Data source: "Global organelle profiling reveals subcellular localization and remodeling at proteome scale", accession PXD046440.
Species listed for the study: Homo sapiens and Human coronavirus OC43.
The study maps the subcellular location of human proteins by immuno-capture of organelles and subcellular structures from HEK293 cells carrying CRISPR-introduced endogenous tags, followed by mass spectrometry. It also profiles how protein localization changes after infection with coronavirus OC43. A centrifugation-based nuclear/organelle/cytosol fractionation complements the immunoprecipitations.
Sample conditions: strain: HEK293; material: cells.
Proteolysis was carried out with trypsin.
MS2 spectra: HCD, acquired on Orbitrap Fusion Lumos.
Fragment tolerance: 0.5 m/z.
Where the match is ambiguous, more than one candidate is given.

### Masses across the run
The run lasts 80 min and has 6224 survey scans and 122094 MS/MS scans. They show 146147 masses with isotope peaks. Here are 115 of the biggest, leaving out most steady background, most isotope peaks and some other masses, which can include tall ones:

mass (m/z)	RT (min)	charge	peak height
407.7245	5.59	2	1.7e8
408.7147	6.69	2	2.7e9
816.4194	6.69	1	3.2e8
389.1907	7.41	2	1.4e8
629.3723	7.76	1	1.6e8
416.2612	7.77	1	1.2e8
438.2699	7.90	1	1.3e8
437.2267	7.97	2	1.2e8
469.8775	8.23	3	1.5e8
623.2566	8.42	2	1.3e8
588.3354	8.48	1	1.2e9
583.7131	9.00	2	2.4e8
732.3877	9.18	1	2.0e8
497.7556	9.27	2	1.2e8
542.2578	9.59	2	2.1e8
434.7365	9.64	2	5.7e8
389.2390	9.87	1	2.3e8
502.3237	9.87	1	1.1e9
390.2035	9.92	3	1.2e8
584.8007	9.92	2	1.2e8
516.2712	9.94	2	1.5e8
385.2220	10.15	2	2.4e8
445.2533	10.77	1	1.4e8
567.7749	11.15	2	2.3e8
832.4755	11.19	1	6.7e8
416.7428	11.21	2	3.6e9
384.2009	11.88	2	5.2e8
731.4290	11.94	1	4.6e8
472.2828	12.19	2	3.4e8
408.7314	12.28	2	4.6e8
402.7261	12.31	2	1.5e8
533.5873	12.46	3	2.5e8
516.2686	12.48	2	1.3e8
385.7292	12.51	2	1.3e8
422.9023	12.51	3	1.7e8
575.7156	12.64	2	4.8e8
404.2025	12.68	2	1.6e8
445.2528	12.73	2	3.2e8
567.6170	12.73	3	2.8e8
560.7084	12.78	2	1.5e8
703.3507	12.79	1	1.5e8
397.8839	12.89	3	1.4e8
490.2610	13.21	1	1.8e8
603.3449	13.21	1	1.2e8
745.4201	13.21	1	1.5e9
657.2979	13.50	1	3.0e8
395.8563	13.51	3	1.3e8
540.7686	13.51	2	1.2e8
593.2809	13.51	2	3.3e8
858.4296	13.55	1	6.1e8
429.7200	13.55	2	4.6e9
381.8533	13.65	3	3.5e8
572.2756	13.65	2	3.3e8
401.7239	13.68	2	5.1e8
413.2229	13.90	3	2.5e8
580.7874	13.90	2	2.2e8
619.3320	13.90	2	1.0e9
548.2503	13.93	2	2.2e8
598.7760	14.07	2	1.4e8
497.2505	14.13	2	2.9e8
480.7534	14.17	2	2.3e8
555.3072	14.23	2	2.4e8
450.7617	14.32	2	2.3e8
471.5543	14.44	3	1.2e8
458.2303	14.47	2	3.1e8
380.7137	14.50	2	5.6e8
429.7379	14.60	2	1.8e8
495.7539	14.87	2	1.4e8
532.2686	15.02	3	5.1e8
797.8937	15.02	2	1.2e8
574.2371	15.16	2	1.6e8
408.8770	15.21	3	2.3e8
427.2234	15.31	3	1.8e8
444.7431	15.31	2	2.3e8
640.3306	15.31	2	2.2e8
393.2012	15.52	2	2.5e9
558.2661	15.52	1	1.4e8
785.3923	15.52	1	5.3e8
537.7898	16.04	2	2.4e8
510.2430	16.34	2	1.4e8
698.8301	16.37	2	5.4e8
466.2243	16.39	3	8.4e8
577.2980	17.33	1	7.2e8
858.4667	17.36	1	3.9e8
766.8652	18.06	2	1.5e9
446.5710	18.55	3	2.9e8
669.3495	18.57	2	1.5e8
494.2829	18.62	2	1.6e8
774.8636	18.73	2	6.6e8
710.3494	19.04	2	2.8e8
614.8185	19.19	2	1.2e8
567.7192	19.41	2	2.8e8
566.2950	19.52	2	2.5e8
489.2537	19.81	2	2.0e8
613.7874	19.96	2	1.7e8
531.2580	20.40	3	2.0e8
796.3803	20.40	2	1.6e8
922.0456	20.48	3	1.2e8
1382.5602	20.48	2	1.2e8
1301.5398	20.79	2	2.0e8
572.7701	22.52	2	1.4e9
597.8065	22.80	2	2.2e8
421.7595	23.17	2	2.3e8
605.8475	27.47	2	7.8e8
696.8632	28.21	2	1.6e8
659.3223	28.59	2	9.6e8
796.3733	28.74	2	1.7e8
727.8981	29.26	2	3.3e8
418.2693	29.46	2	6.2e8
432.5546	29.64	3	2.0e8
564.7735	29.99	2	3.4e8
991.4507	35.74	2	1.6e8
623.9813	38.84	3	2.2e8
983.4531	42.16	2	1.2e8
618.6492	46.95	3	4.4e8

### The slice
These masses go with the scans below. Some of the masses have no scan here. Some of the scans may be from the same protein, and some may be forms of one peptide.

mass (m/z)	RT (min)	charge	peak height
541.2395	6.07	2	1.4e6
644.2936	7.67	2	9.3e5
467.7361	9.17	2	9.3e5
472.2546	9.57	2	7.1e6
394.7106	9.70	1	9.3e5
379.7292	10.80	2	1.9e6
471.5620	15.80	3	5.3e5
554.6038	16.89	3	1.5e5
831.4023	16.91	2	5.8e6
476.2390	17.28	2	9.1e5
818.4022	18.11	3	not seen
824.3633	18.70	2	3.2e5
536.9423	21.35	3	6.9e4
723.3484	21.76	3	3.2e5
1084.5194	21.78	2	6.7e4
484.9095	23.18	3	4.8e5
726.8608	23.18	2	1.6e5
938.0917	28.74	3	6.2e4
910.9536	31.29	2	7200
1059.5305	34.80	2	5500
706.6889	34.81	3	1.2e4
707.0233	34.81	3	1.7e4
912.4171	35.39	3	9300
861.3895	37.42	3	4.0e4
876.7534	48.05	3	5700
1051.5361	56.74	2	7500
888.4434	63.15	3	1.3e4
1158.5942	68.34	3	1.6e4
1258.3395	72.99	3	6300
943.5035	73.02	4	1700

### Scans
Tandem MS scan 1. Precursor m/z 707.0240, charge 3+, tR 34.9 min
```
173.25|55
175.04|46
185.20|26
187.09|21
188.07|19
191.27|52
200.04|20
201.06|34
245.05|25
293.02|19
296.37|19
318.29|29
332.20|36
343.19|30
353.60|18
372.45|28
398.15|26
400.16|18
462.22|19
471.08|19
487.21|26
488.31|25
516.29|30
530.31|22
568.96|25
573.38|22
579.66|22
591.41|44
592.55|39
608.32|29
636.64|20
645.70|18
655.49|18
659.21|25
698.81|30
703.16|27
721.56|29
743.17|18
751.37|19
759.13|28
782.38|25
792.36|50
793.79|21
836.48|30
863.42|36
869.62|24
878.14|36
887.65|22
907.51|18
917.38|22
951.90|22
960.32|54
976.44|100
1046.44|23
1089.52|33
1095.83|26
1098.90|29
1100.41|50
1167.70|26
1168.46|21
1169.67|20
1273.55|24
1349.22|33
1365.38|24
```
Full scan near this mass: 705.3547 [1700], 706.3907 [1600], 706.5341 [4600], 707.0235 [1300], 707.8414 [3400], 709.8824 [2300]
Rank 1: TVFVGNHPVSETEAYIAQR isolated at M+1 (0.50) or TVFVGN(+0.98)HPVSETEAYIAQR (0.05) or TVFVGNHPVSETEAYIAQ(+0.98)R (0.05)
Peak labels under the best match:
a2 173.25
y1 175.04
y16+++ 591.41
b2 201.06
y15++ 836.48
y6 721.56
y4 487.21
y10 or b11 1167.70
y13++ 751.37

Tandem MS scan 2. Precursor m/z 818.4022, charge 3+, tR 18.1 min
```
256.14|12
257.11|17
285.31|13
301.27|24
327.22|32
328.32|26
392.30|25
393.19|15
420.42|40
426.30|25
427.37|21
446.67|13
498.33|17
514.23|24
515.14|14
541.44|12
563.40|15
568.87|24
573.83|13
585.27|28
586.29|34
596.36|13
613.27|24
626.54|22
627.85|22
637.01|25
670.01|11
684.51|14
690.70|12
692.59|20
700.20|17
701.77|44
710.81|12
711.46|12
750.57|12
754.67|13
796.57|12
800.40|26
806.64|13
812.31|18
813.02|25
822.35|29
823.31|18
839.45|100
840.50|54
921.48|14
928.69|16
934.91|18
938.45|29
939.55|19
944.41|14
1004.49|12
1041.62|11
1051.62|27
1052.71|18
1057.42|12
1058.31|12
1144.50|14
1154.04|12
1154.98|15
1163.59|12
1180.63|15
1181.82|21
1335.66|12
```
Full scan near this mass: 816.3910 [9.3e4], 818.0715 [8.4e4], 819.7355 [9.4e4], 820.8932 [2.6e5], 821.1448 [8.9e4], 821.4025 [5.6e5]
Rank 1: QRNDVGGGGSESQELVPRPGGNNK isolated at M+1 (0.75) or QRNDVGGGGSESQ(+0.98)ELVPRPGGNNK (0.05)
Deamidation and a 13C precursor both add about 1 Da.
Peak labels under the best match:
y8 839.45
y8 isotope 840.50
b14++ 701.77
y8++ 420.42
y6 586.29
y9 938.45
a5 585.27
y10 1051.62
b13++ 637.01
b4 514.23
b5 613.27
b13-H2O++ 627.85
y9 isotope 939.55
y10 isotope 1052.71
precursor-H2O+++ 812.31
y11 1180.63
b12 1144.50
y9-NH3 921.48
y15++ 806.64
b11 1057.42
y11-NH3 1163.59

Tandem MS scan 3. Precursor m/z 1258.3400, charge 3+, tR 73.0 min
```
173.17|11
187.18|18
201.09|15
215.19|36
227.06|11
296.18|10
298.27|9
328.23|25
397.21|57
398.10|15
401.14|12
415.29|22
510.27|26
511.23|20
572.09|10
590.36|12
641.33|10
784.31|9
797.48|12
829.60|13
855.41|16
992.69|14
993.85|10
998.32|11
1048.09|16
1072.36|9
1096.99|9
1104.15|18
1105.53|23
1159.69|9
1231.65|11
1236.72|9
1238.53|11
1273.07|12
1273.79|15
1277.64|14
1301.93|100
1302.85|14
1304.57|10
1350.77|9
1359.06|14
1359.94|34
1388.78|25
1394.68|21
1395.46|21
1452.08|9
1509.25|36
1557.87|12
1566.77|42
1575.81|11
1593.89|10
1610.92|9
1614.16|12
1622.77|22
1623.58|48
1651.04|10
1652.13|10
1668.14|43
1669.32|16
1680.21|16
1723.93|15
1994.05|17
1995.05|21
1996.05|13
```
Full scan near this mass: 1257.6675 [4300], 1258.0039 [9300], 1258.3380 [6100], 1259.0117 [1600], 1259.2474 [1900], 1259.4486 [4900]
Rank 1: DVLSIIDDLADGPQ(+0.98)ILVGSSLGGWLMLHAAIARPEK isolated at M+1 (0.90)
Peak labels:
y25++ 1301.93
b4-H2O 397.21
b15 1566.77
y29++ 1509.25
b2 215.19
b5-H2O 510.27
b3 328.23
y10 1105.53
b32++ or y31++ 1622.77
b4 415.29
y27++ 1394.68
y19 isotope 1995.05
a2 or y3++ 187.18
y19 1994.05
y8 855.41
b4-H2O isotope 398.10
y26++ 1359.06
y9 992.69
y24++ 1273.07
y14-NH3 1575.81
y9 isotope 993.85
b6 641.33
y7 784.31
y11 1236.72

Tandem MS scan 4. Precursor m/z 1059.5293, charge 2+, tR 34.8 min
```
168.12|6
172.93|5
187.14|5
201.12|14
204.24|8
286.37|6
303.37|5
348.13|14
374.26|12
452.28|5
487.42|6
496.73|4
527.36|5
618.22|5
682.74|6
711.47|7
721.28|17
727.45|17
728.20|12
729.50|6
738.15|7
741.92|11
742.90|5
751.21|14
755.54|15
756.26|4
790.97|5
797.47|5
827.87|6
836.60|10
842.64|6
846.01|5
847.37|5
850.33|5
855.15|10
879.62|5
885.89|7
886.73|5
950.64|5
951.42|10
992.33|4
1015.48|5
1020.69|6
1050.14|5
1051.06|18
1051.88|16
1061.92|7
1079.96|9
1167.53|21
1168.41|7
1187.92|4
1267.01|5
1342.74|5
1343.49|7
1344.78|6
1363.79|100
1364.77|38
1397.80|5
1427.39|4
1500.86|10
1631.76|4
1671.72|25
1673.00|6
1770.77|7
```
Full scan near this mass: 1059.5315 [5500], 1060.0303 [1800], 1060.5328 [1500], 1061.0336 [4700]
Rank 1: TVFVGNHPVSETEAYIAQR (0.99)
Peak labels:
y12 1363.79
y12 isotope 1364.77
y15 1671.72
y10 or b11 1167.53
y6 721.28
a7 727.45
b7 755.54
y13++ 751.21
b3 348.13
b2 201.12
y3 374.26
y13-H2O++ 741.92
y13 1500.86
y8 or b9 951.42
y15++ 836.60
y16++ 885.89
y16 1770.77
y7 850.33
b6 618.22
b15 1631.76

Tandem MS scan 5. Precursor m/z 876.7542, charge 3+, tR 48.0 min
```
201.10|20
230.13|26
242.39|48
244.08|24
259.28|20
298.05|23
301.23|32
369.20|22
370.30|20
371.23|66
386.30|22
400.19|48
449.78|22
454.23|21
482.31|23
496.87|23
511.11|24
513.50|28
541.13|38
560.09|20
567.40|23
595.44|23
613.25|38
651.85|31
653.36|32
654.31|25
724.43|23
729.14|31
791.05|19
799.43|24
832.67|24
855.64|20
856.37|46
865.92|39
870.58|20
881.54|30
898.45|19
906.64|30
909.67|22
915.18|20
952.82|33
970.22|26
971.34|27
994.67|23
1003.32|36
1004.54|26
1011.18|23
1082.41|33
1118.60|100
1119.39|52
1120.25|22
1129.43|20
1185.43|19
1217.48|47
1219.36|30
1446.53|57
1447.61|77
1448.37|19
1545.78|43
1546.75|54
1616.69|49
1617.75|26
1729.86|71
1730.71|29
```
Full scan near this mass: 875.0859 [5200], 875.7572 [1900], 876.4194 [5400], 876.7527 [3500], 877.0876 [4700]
Rank 1: AGLQEGDQVLAVNDVDFQDIEHSK isolated at M+1 (0.45) or AGLQEGDQVLAVN(+0.98)DVDFQDIEHSK (0.40)
Deamidation and a 13C precursor both add about 1 Da.
Peak labels under the best match:
y9 1118.60
y15 1729.86
y3 371.23
y12 1446.53
y14 1616.69
y10 1217.48
y7 856.37
y13 1545.78
y15++ 865.92
y5 613.25
y8 1003.32
b11 1082.41
y17+++ or b7-H2O 653.36
y15 isotope 1730.71
y14 isotope 1617.75
b8 799.43
b5-NH3 or y4-H2O 482.31
b9++ 449.78
y9++ 560.09
y20++ or b21++ 1129.43
precursor-H2O+++ 870.58
y16++ 915.18
b9 898.45

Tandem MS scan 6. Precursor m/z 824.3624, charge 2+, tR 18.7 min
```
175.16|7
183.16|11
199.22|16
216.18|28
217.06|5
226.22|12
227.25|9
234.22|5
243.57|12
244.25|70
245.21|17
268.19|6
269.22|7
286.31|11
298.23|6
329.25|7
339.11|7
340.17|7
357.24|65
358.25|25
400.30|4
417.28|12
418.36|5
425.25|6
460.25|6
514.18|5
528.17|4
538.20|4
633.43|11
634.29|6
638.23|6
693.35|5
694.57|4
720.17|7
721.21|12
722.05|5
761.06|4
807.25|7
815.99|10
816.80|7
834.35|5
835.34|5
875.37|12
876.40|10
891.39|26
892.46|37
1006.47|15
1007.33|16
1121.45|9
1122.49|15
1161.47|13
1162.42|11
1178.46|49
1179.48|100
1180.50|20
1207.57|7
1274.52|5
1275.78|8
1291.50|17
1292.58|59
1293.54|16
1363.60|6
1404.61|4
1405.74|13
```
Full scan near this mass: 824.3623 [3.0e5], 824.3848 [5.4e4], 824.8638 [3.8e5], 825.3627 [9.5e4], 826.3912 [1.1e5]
Rank 1: NELLGDDGNSSENQR (0.99)
Peak labels:
b2 244.25
b3 357.24
y11 1178.46
a2 216.18
y8 891.39
y12 1291.50
y9 1006.47
y11-NH3 1161.47
b2-H2O 226.22
y3 417.28
y5 633.43
y11-NH3 isotope 1162.42
y10 1121.45
a3 329.25
b3-NH3 340.17
y1 175.16
b3-H2O 339.11
y12-NH3 1274.52
y7 834.35
y13 1404.61
y3-NH3 400.30

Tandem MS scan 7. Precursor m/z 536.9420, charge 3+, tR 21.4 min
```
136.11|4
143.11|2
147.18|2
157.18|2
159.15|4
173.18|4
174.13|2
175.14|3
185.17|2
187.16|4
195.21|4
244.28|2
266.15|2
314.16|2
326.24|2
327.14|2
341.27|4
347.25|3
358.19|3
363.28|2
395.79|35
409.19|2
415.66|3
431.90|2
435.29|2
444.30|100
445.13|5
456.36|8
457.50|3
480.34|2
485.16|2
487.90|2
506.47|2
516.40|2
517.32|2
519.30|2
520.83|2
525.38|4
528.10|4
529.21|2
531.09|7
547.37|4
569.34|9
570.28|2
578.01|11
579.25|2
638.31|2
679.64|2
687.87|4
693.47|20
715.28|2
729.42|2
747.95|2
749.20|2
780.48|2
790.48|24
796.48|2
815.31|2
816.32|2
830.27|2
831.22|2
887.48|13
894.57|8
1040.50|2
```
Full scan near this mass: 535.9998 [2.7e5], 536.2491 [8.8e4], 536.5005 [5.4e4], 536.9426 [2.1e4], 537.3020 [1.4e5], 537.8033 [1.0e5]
Rank 1: RIADIPIDHPSC(+57.02)SK (0.90)
Peak labels:
b5 569.34
b8 894.57
b4 456.36
b3 341.27
b4 isotope 457.50
y6++ 358.19
y7++ 415.66
y9++ 520.83
b5 isotope 570.28
y1 147.18
y9 1040.50

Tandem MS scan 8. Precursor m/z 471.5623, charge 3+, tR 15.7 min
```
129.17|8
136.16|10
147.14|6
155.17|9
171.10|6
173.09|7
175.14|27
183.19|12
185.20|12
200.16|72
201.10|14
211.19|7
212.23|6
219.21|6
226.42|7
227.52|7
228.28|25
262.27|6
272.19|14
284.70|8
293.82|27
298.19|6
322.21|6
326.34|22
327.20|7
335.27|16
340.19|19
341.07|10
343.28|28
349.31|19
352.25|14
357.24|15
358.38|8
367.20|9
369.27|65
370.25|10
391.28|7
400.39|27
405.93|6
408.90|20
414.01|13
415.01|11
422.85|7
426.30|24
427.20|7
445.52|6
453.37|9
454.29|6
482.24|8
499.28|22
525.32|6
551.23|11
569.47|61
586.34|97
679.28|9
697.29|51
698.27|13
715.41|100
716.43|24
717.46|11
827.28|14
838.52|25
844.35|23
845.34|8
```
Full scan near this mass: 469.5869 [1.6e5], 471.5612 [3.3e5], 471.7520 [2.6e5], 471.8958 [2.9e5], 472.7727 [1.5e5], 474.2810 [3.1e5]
Rank 1: PSHC(+57.02)SQFVTPPR (0.99)
Peak labels:
y3 369.27
y5 569.47
b6 697.29
y1 175.14
b7 844.35
b6++ 349.31
b6-H2O++ 340.19
y3-NH3 352.25
y2 272.19
b6 isotope 698.27
b2 or y3++ 185.20
b5-H2O 551.23
y3 isotope 370.25
b6-H2O 679.28
b7 isotope 845.34
b4 482.24
b3 322.21

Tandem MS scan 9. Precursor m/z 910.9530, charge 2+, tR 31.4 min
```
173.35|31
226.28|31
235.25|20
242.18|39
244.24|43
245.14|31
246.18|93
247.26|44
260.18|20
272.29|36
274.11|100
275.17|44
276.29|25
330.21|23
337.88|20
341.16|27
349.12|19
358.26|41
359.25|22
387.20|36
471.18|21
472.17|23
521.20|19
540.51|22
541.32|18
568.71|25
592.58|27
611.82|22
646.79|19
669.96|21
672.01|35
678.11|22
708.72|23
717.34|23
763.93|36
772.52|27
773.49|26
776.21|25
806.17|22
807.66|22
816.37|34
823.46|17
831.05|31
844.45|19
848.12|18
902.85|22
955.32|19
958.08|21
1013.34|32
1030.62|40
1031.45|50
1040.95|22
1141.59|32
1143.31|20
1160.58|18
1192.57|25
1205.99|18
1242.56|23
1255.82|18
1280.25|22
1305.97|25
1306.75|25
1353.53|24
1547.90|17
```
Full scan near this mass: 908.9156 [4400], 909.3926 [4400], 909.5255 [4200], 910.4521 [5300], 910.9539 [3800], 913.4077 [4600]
Rank 1: C(+57.02)IIQM(+15.99)QGNSTSIINPK isolated at M+1 (0.95)
Peak labels:
b2 274.11
a2 246.18
b9-NH3 1031.45
y2 244.24
y3 358.26
y10 1030.62
b3 387.20
y11-NH3 1141.59
y2-H2O 226.28
y3-NH3 341.16
y7 772.52
y13++ 717.34

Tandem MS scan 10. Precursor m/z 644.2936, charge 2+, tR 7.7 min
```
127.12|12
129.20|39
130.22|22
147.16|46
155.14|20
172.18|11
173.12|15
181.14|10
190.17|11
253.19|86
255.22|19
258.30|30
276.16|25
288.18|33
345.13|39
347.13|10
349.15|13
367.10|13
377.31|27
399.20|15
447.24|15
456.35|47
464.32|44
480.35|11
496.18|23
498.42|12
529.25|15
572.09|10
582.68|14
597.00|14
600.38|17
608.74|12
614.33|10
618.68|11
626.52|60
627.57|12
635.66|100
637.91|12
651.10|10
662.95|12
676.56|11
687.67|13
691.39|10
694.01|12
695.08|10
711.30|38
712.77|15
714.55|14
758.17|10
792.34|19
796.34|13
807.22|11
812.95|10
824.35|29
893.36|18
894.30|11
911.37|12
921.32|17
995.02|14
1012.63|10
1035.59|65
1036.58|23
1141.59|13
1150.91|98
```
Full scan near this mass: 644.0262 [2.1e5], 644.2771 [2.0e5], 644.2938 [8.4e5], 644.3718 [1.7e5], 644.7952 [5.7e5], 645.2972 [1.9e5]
Rank 1: HDNETNLSTEK (0.99)
Peak labels:
precursor-H2O++ 635.66
y10 1150.91
b2 253.19
y9 1035.59
b8++ 456.35
y1 147.16
y4 464.32
y1-H2O 129.20
b6 711.30
b7 824.35
y3 377.31
y2 276.16
y9 isotope 1036.58
b4 496.18
y7 792.34
b8-H2O 893.36
y8 921.32
b10 1141.59
b3-H2O 349.15
b3 367.10
b8 911.37
b8-H2O isotope 894.30
b9 1012.63
y6 691.39

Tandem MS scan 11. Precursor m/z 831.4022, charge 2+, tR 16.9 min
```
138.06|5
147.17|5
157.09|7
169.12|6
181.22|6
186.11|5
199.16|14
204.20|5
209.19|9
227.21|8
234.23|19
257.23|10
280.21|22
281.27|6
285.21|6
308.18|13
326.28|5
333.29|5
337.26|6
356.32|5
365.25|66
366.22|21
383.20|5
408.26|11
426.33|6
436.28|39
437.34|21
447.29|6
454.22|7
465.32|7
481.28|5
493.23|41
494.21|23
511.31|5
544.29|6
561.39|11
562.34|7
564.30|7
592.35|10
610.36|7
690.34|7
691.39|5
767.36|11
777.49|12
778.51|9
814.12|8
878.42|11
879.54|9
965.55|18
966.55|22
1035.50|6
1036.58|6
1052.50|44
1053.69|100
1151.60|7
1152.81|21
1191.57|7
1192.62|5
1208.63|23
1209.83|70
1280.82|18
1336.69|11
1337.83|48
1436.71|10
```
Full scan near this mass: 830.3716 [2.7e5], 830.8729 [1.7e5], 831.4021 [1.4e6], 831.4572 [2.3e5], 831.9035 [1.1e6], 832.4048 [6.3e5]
Rank 1: EPVGAGVSSTSENNVSK (0.99)
Peak labels:
b4-H2O 365.25
y10 1052.50
b6-H2O 493.23
b5-H2O 436.28
y12 1208.63
b4-H2O isotope 366.22
y2 234.23
y9 965.55
a2 199.16
b3-H2O 308.18
y7 777.49
y5 561.39
y8 878.42
y14 1336.69
b7-H2O 592.35
b2-H2O 209.19
b2 227.21
b7 610.36
y12-NH3 1191.57
y11 1151.60
y6 690.34
b5 454.22
y10-NH3 1035.50
a5 426.33
y4 447.29
y5-NH3 544.29
y3 333.29
b3 326.28
y1 147.17
y12-NH3 isotope 1192.62
b6 511.31
b4 383.20

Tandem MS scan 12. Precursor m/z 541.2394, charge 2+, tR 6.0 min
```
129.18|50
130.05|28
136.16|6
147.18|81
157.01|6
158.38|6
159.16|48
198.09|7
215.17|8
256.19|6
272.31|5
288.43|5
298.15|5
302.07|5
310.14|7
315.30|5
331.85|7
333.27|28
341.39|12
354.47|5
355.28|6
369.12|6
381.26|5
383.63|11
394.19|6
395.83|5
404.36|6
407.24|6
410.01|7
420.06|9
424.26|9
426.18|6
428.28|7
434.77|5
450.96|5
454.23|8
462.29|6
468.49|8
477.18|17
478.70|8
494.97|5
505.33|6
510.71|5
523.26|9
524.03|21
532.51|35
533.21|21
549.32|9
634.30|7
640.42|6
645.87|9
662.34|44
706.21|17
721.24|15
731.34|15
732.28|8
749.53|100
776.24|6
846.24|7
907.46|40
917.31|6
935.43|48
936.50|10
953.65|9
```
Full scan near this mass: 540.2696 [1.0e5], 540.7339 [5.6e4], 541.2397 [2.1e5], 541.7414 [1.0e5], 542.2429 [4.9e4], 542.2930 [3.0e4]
Rank 1: RSC(+57.02)EESWK (0.99)
Peak labels:
b6 749.53
y1 147.18
a1 129.18
Imm-W 159.16
b7 935.43
b5 662.34
a7 or y7-H2O 907.46
precursor-H2O++ 532.51
y2 333.27
b4 533.21
b6-H2O 731.34
b7 isotope 936.50
y4 549.32
b7++ 468.49
a5 634.30
b3 404.36
y2-H2O 315.30

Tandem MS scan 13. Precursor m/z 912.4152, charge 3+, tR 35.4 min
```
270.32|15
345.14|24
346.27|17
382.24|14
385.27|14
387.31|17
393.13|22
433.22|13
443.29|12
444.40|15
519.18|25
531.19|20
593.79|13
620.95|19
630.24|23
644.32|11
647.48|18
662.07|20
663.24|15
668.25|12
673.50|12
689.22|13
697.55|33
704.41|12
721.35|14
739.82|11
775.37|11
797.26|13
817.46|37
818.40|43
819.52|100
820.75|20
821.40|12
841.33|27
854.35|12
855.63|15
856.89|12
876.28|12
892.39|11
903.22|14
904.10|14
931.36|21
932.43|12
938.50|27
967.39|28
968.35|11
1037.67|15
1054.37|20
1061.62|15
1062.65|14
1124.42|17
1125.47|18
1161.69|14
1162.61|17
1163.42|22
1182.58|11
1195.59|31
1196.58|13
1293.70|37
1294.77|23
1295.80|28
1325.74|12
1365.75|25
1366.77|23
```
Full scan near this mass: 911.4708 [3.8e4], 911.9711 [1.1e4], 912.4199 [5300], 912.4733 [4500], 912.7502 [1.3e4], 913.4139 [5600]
Rank 1: (-17.03)-QHGHPQWLSAGQTEASVYQQAEDGK (0.99)
Peak labels:
y11 1195.59
b8 967.39
y8 938.50
y5 519.18
y6-NH3 630.24
b9 1054.37
y6 or b12-NH3++ 647.48
b10 1125.47
y10 1124.42
y9 1037.67
y11 isotope 1196.58
b6 668.25
b7 854.35
b4 443.29
b11 1182.58
y7 775.37
b8 isotope 968.35

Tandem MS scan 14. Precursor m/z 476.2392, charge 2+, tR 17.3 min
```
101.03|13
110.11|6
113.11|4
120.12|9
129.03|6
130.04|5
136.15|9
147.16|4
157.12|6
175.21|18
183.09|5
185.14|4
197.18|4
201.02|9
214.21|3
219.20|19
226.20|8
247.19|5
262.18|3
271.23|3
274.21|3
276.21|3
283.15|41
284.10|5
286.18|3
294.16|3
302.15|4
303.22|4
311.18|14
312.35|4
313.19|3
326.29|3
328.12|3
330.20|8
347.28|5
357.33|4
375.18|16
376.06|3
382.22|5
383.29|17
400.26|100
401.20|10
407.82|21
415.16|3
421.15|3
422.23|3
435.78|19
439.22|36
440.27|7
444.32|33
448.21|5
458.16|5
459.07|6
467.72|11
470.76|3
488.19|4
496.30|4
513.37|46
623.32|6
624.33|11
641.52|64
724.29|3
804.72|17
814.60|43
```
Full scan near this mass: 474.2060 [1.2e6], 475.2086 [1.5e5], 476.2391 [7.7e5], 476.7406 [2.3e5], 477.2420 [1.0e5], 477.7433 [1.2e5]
Rank 1: M(+15.99)YQIPQR (0.99)
Peak labels:
y3 400.26
y5 641.52
y4 513.37
a2 283.15
b3 439.22
y1 175.21
y3-NH3 383.29
b2 311.18
y5-NH3 624.33
y3 isotope 401.20
a1 120.12
Imm-Y 136.15
b3 isotope 440.27
y2 303.22
b3-NH3 422.23
y2-NH3 286.18
b3-H2O 421.15

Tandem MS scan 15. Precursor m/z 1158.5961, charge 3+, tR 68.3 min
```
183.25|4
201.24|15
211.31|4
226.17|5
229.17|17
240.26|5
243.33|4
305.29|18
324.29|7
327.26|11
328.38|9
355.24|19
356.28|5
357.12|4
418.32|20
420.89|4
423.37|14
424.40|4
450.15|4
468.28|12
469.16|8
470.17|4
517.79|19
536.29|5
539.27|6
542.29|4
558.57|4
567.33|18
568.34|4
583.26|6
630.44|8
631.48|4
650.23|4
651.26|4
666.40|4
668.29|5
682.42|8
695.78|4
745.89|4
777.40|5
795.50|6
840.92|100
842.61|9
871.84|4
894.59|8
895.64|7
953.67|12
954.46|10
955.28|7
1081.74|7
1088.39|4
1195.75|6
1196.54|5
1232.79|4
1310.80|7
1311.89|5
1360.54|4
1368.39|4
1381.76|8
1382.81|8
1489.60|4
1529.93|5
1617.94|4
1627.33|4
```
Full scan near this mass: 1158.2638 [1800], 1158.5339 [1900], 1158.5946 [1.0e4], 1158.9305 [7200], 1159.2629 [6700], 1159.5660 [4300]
Rank 1: DLVPTGVLVTNGDYDQEQFADNQIPLLVIGTK isolated at M+1 (0.60) or DLVPTGVLVTN(+0.98)GDYDQEQFADNQIPLLVIGTK (0.15) or DLVPTGVLVTNGDYDQEQFADN(+0.98)QIPLLVIGTK (0.05)
Peak labels under the best match:
b23+++ 840.92
y4 418.32
y3 305.29
b2 229.17
a2 201.24
y9 953.67
b9 894.59
y13 1381.76
y13 isotope 1382.81
y6 630.44
b7 682.42
y12 1310.80
y10 1081.74
b6 583.26
b8 795.50
y11 1195.75
y12 isotope 1311.89
y6 isotope 631.48
y8++ 420.89

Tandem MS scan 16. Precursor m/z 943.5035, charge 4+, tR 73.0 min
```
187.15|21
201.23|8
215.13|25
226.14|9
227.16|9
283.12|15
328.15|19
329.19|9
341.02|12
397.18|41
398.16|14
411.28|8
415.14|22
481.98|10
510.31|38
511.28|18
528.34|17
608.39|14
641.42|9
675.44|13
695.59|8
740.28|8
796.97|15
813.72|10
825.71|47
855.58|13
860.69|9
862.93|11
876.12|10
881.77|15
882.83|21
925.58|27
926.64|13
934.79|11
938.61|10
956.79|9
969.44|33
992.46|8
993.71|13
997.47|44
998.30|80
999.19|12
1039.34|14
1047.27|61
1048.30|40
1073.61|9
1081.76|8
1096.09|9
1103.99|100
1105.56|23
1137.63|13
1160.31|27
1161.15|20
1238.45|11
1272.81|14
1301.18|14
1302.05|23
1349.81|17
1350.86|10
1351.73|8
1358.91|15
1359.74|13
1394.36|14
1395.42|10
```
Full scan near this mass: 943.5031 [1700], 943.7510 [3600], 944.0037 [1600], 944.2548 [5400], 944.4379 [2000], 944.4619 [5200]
Rank 1: DVLSIIDDLADGPQILVGSSLGGWLMLHAAIARPEK (0.99)
Peak labels:
y21++ 1103.99
y20++ 1047.27
y15++ 825.71
y19++ 997.47
b4-H2O 397.18
b5-H2O 510.31
y18++ 969.44
y22++ 1160.31
y17++ 925.58
b2 215.13
y10 1105.56
b4 415.14
a2 or y3++ 187.15
b3 328.15
b5 528.34
y12 1349.81
y14++ 796.97
y26++ 1358.91
y24++ 1272.81
y25++ 1301.18
y27++ 1394.36
b4-H2O isotope 398.16
y12++ 675.44
y8 855.58
y12 isotope 1350.86
b6 641.42
y9 992.46

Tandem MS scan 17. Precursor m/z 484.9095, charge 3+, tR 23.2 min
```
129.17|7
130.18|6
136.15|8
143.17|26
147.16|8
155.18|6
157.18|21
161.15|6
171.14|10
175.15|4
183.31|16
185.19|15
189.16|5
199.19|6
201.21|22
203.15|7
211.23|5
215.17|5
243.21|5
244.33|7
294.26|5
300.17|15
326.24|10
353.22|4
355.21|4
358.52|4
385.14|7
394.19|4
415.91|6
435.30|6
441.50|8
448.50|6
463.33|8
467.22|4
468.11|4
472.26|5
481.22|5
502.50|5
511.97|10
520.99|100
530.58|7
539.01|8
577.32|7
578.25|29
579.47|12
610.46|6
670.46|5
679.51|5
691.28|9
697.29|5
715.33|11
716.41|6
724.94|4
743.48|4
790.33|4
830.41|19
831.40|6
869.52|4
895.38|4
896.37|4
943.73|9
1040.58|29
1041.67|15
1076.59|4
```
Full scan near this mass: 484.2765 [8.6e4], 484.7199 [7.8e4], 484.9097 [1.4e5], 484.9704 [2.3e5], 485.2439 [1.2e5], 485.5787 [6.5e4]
Against scan 7, the neutral mass is about 156.10 Da lighter. The peaks in common include that scan's y1, y7++, y9 and y9++. Shifted by that mass: that scan's b3 to 185.19 (b2 here), b4 to 300.17 (b3 here).
Rank 1: IADIPIDHPSC(+57.02)SK (0.99)
Peak labels:
y9++ 520.99
y9 1040.58
y5 578.25
a2 157.18
y7 830.41
b3 300.17
b2 185.19
y9 isotope 1041.67
y6 715.33
y9-H2O++ 511.97
y1 147.16
y8-H2O++ or y4-H2O 463.33
y1-H2O 129.17
y10++ 577.32
y7++ 415.91
b11++ 610.46
y6 isotope 716.41
y7 isotope 831.40
y8++ 472.26
y4 481.22
y12++ 670.46
y3 394.19

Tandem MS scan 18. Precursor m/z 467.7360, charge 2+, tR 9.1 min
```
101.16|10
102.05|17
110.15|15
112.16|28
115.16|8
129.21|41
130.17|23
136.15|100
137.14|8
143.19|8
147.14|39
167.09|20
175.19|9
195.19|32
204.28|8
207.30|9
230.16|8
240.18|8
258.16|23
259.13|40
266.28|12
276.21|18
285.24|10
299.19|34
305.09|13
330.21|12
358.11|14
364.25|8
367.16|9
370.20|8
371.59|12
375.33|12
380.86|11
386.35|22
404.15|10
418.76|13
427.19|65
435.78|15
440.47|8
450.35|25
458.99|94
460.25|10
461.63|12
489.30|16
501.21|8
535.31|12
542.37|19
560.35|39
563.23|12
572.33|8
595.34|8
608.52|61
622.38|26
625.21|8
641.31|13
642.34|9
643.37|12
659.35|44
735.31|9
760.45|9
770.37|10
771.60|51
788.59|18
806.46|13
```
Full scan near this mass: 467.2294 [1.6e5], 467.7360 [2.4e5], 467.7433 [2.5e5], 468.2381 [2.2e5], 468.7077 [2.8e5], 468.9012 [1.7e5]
Rank 1: QM(+15.99)VANVEK (0.80) or M(+15.99)QVANIDK (0.20)
Different peptides fit this precursor.
Peak labels under the best match:
precursor-H2O++ 458.99
y6 or b6 659.35
y1-H2O 129.21
b2-NH3 or y2-NH3 259.13
y5 560.35
y1 147.14
b2-H2O or y2-H2O 258.16
y5-H2O or b5-H2O 542.37
y2 or b2 276.21
y4 489.30
b3-NH3 358.11
b6-H2O 641.31
y7 806.46
y3 or b3 375.33
y6++ 330.21
a1 101.16
b7-H2O 770.37
a7 760.45

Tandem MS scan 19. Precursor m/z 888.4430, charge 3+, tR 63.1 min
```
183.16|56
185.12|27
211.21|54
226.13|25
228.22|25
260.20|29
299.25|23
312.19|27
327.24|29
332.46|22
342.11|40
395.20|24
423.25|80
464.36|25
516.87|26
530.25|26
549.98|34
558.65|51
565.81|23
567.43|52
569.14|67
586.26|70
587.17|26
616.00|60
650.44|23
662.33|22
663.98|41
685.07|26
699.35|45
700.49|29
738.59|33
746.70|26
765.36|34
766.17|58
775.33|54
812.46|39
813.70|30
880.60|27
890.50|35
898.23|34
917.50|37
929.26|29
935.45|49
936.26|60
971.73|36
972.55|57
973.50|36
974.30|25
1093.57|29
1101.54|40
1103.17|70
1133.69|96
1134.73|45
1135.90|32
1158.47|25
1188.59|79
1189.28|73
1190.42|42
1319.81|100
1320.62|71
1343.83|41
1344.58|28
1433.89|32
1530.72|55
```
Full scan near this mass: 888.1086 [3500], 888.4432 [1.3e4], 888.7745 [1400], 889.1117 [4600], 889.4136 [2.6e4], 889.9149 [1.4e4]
Rank 1: TPHLVNLN(+0.98)EDPLMSEC(+57.02)LLYYIK (0.70) or TPHLVNLNEDPLMSEC(+57.02)LLYYIK isolated at M+1 (0.25)
Deamidation and a 13C precursor both add about 1 Da.
Peak labels under the best match:
y10 1319.81
y3 423.25
y9 1188.59
y10 isotope 1320.62
y4 586.26
y7 972.55
b7 775.33
y5 699.35
b12-H2O++ 663.98
y8 1101.54
y6 812.46
b16-H2O++ 917.50
y7 isotope 973.50
b8 890.50
y12++ 765.36
b13++ 738.59
y2 260.20
y4 isotope 587.17
b5-H2O 530.25
b6 662.33

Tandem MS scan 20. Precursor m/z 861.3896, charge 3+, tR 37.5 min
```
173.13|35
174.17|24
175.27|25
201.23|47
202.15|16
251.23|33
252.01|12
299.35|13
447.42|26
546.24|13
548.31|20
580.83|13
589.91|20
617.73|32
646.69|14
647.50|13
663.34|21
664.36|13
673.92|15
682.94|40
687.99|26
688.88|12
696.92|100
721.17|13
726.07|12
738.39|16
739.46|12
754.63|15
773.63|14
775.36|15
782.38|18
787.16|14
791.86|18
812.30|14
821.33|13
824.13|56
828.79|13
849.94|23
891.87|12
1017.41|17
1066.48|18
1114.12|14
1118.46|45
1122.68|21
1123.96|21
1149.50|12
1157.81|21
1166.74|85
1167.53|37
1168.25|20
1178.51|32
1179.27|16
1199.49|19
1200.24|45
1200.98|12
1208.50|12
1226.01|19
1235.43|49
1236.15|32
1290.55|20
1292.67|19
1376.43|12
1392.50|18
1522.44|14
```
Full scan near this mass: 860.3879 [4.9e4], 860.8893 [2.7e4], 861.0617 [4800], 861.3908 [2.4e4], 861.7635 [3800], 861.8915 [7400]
Rank 1: IAYSDEVRNELLGDDGNSSENQ(+0.98)R (0.20) or IAYSDEVRNELLGDDGN(+0.98)SSENQR (0.05)
The doubt is over which residue is modified.
Peak labels under the best match:
y22++ 1235.43
y20++ 1118.46
y1 175.27
b11 1290.55
y21++ 1199.49
y12 1292.67
y18++ 1017.41
y12++ 646.69
y6 721.17
a10 1149.50

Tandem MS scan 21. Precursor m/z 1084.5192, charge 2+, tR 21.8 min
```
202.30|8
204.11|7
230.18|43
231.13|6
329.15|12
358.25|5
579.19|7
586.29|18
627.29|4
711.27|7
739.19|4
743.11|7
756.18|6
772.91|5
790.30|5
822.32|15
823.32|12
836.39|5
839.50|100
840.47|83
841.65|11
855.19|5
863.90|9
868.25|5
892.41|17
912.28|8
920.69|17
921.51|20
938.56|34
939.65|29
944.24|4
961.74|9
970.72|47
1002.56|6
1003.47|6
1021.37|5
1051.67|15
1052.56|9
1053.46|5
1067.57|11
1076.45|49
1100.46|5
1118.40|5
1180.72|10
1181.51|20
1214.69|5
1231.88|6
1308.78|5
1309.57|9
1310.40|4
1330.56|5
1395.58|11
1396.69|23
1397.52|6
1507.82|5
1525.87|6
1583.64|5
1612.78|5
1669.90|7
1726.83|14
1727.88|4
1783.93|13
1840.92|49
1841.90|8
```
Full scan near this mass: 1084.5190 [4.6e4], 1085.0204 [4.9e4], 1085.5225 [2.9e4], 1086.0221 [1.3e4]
Rank 1: NDVGGGGSESQELVPRPGGNNK (0.99)
Peak labels:
y8 839.50
precursor-NH3++ 1076.45
b2 230.18
y9 938.56
y9-NH3 921.51
y6 586.29
y19++ 920.69
y18++ 892.41
y10 1051.67
b3 329.15
y13 1395.58
y11 1180.72
y10 isotope 1052.56
y17++ 863.90
b9-NH3 756.18
y14-NH3 1507.82
b12-NH3 1100.46
y12 1308.78
b8-NH3 627.29

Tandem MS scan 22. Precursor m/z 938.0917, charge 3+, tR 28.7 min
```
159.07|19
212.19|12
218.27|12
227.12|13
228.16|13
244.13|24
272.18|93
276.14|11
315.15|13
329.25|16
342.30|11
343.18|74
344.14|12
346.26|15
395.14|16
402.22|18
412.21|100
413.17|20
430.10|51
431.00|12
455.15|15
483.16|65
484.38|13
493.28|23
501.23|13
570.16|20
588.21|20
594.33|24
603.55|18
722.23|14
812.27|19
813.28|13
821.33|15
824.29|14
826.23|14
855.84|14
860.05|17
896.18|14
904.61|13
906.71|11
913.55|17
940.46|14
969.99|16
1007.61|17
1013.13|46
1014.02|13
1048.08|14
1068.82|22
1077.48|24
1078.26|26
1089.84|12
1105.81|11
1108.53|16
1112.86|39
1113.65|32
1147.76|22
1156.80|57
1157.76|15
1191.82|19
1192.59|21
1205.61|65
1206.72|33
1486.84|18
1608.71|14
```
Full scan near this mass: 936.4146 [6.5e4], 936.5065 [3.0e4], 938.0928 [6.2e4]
Rank 1: C(+57.02)Q(-17.03)ASASAESLNSHSGHPTADVQTFQAK (0.75)
Peak labels:
b4-H2O 412.21
b2 272.18
b3 343.18
y11 1205.61
b5-H2O 483.16
y22++ 1156.80
b4 430.10
y19++ 1013.13
y21++ 1112.86
y11 isotope 1206.72
y5 594.33
a2 244.13
y20++ 1077.48
y4 493.28
y22-H2O++ 1147.76
b6 588.21
b6-H2O 570.16
b4-H2O isotope 413.17
y15++ 812.27
y14 1486.84
y9 1007.61
y3-NH3 329.25
y10 1108.53
y7 821.33
y3 346.26
y24+++ 824.29
y16++ 855.84
b5 501.23
a3 315.15
y2 218.27
b4 isotope 431.00

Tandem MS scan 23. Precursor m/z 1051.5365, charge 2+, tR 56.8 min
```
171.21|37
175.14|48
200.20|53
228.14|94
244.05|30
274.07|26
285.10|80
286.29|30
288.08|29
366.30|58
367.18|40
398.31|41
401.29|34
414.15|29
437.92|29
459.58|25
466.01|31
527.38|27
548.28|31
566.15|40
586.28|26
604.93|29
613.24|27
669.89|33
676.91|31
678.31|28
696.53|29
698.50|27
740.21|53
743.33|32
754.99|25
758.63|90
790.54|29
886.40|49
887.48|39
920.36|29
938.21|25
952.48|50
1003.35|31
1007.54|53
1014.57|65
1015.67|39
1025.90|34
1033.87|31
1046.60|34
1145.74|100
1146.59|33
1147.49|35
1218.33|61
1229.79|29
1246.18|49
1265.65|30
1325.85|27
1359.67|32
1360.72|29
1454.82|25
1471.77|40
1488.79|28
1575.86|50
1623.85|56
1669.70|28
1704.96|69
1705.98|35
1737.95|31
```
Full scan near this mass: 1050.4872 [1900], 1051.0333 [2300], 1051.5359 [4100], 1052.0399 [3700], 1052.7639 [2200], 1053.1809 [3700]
Rank 1: NLGIESQ(+0.98)DVMQQATNAILR (0.55) or NLGIESQDVMQQ(+0.98)ATNAILR (0.25) or NLGIESQDVMQ(+0.98)QATNAILR (0.15)
The doubt is over which residue is modified.
Peak labels under the best match:
y10 1145.74
b2 228.14
y7 758.63
b3 285.10
y15 1704.96
y9 1014.57
a2 200.20
y14 1575.86
y8 886.40
y1 175.14
b4 398.31
y9 isotope 1015.67
y15 isotope 1705.98
y3 401.29
y10 isotope 1146.59
y12 1359.67
b7 743.33
y2 288.08
y12 isotope 1360.72
y13 1488.79
b5 527.38
y5 or a6 586.28
y17++ 938.21

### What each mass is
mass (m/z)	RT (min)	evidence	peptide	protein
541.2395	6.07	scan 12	RSC(+57.02)EESWK	KIF1B
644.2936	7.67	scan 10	HDNETNLSTEK	KIF1B (or a close relative)
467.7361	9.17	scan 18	QM(+15.99)VANVEK (uncertain)	VTI1A, if the peptide is right
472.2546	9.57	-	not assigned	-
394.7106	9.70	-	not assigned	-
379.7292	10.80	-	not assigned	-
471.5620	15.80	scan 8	PSHC(+57.02)SQFVTPPR	KIF1B
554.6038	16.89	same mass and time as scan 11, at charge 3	EPVGAGVSSTSENNVSK	KIF1B
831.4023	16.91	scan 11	EPVGAGVSSTSENNVSK	KIF1B
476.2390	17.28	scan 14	M(+15.99)YQIPQR	KIF1B
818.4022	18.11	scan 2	QRNDVGGGGSESQELVPRPGGNNK isolated at M+1 (uncertain)	SNIP1, if the peptide is right
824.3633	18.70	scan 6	NELLGDDGNSSENQR	VTI1A
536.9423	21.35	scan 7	RIADIPIDHPSC(+57.02)SK	SNIP1
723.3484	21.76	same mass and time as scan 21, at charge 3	NDVGGGGSESQELVPRPGGNNK	SNIP1
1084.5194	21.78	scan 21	NDVGGGGSESQELVPRPGGNNK	SNIP1
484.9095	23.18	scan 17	IADIPIDHPSC(+57.02)SK	SNIP1
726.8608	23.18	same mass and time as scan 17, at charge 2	IADIPIDHPSC(+57.02)SK	SNIP1
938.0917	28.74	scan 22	C(+57.02)Q(-17.03)ASASAESLNSHSGHPTADVQTFQAK (uncertain)	KIF1B, if the peptide is right
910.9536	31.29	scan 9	C(+57.02)IIQM(+15.99)QGNSTSIINPK isolated at M+1	KIF1B (or a close relative)
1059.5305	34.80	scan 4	TVFVGNHPVSETEAYIAQR	ATP11C
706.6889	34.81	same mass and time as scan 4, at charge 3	TVFVGNHPVSETEAYIAQR	ATP11C
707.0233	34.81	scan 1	TVFVGNHPVSETEAYIAQR isolated at M+1 (uncertain)	ATP11C, if the peptide is right
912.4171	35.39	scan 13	(-17.03)-QHGHPQWLSAGQTEASVYQQAEDGK	ATG9A
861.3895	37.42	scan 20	IAYSDEVRNELLGDDGNSSENQ(+0.98)R (only a guess)	VTI1A, if the peptide is right
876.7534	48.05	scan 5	AGLQEGDQVLAVNDVDFQDIEHSK isolated at M+1 (uncertain)	PDZD11
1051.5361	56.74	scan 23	NLGIESQ(+0.98)DVMQQATNAILR (site uncertain)	DDX46
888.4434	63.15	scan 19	TPHLVNLN(+0.98)EDPLMSEC(+57.02)LLYYIK (uncertain)	KIF1B (or a close relative)
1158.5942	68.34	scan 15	DLVPTGVLVTNGDYDQEQFADNQIPLLVIGTK isolated at M+1 (uncertain)	RABL3, if the peptide is right
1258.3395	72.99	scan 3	DVLSIIDDLADGPQ(+0.98)ILVGSSLGGWLMLHAAIARPEK isolated at M+1	ABHD10
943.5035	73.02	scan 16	DVLSIIDDLADGPQILVGSSLGGWLMLHAAIARPEK	ABHD10

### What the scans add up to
- Scans 7, 17 and 21: 3 peptides of Smad nuclear-interacting protein 1 (SNIP1, Q8TAD8). These scans cover residues 193-214 and 288-301 of its 396 residues. Scan 2 may belong here too.
- Scans 8, 9, 10, 11, 12, 14 and 19: 7 peptides of Isoform 3 of Kinesin-like protein KIF1B (KIF1B, O60333-3). These scans cover residues 26-41, 230-240, 485-506, 672-679, 714-720, 876-892 and 1124-1135 of its 1153 residues. 3 of the peptides could also come from a close relative. Scan 22 may belong here too.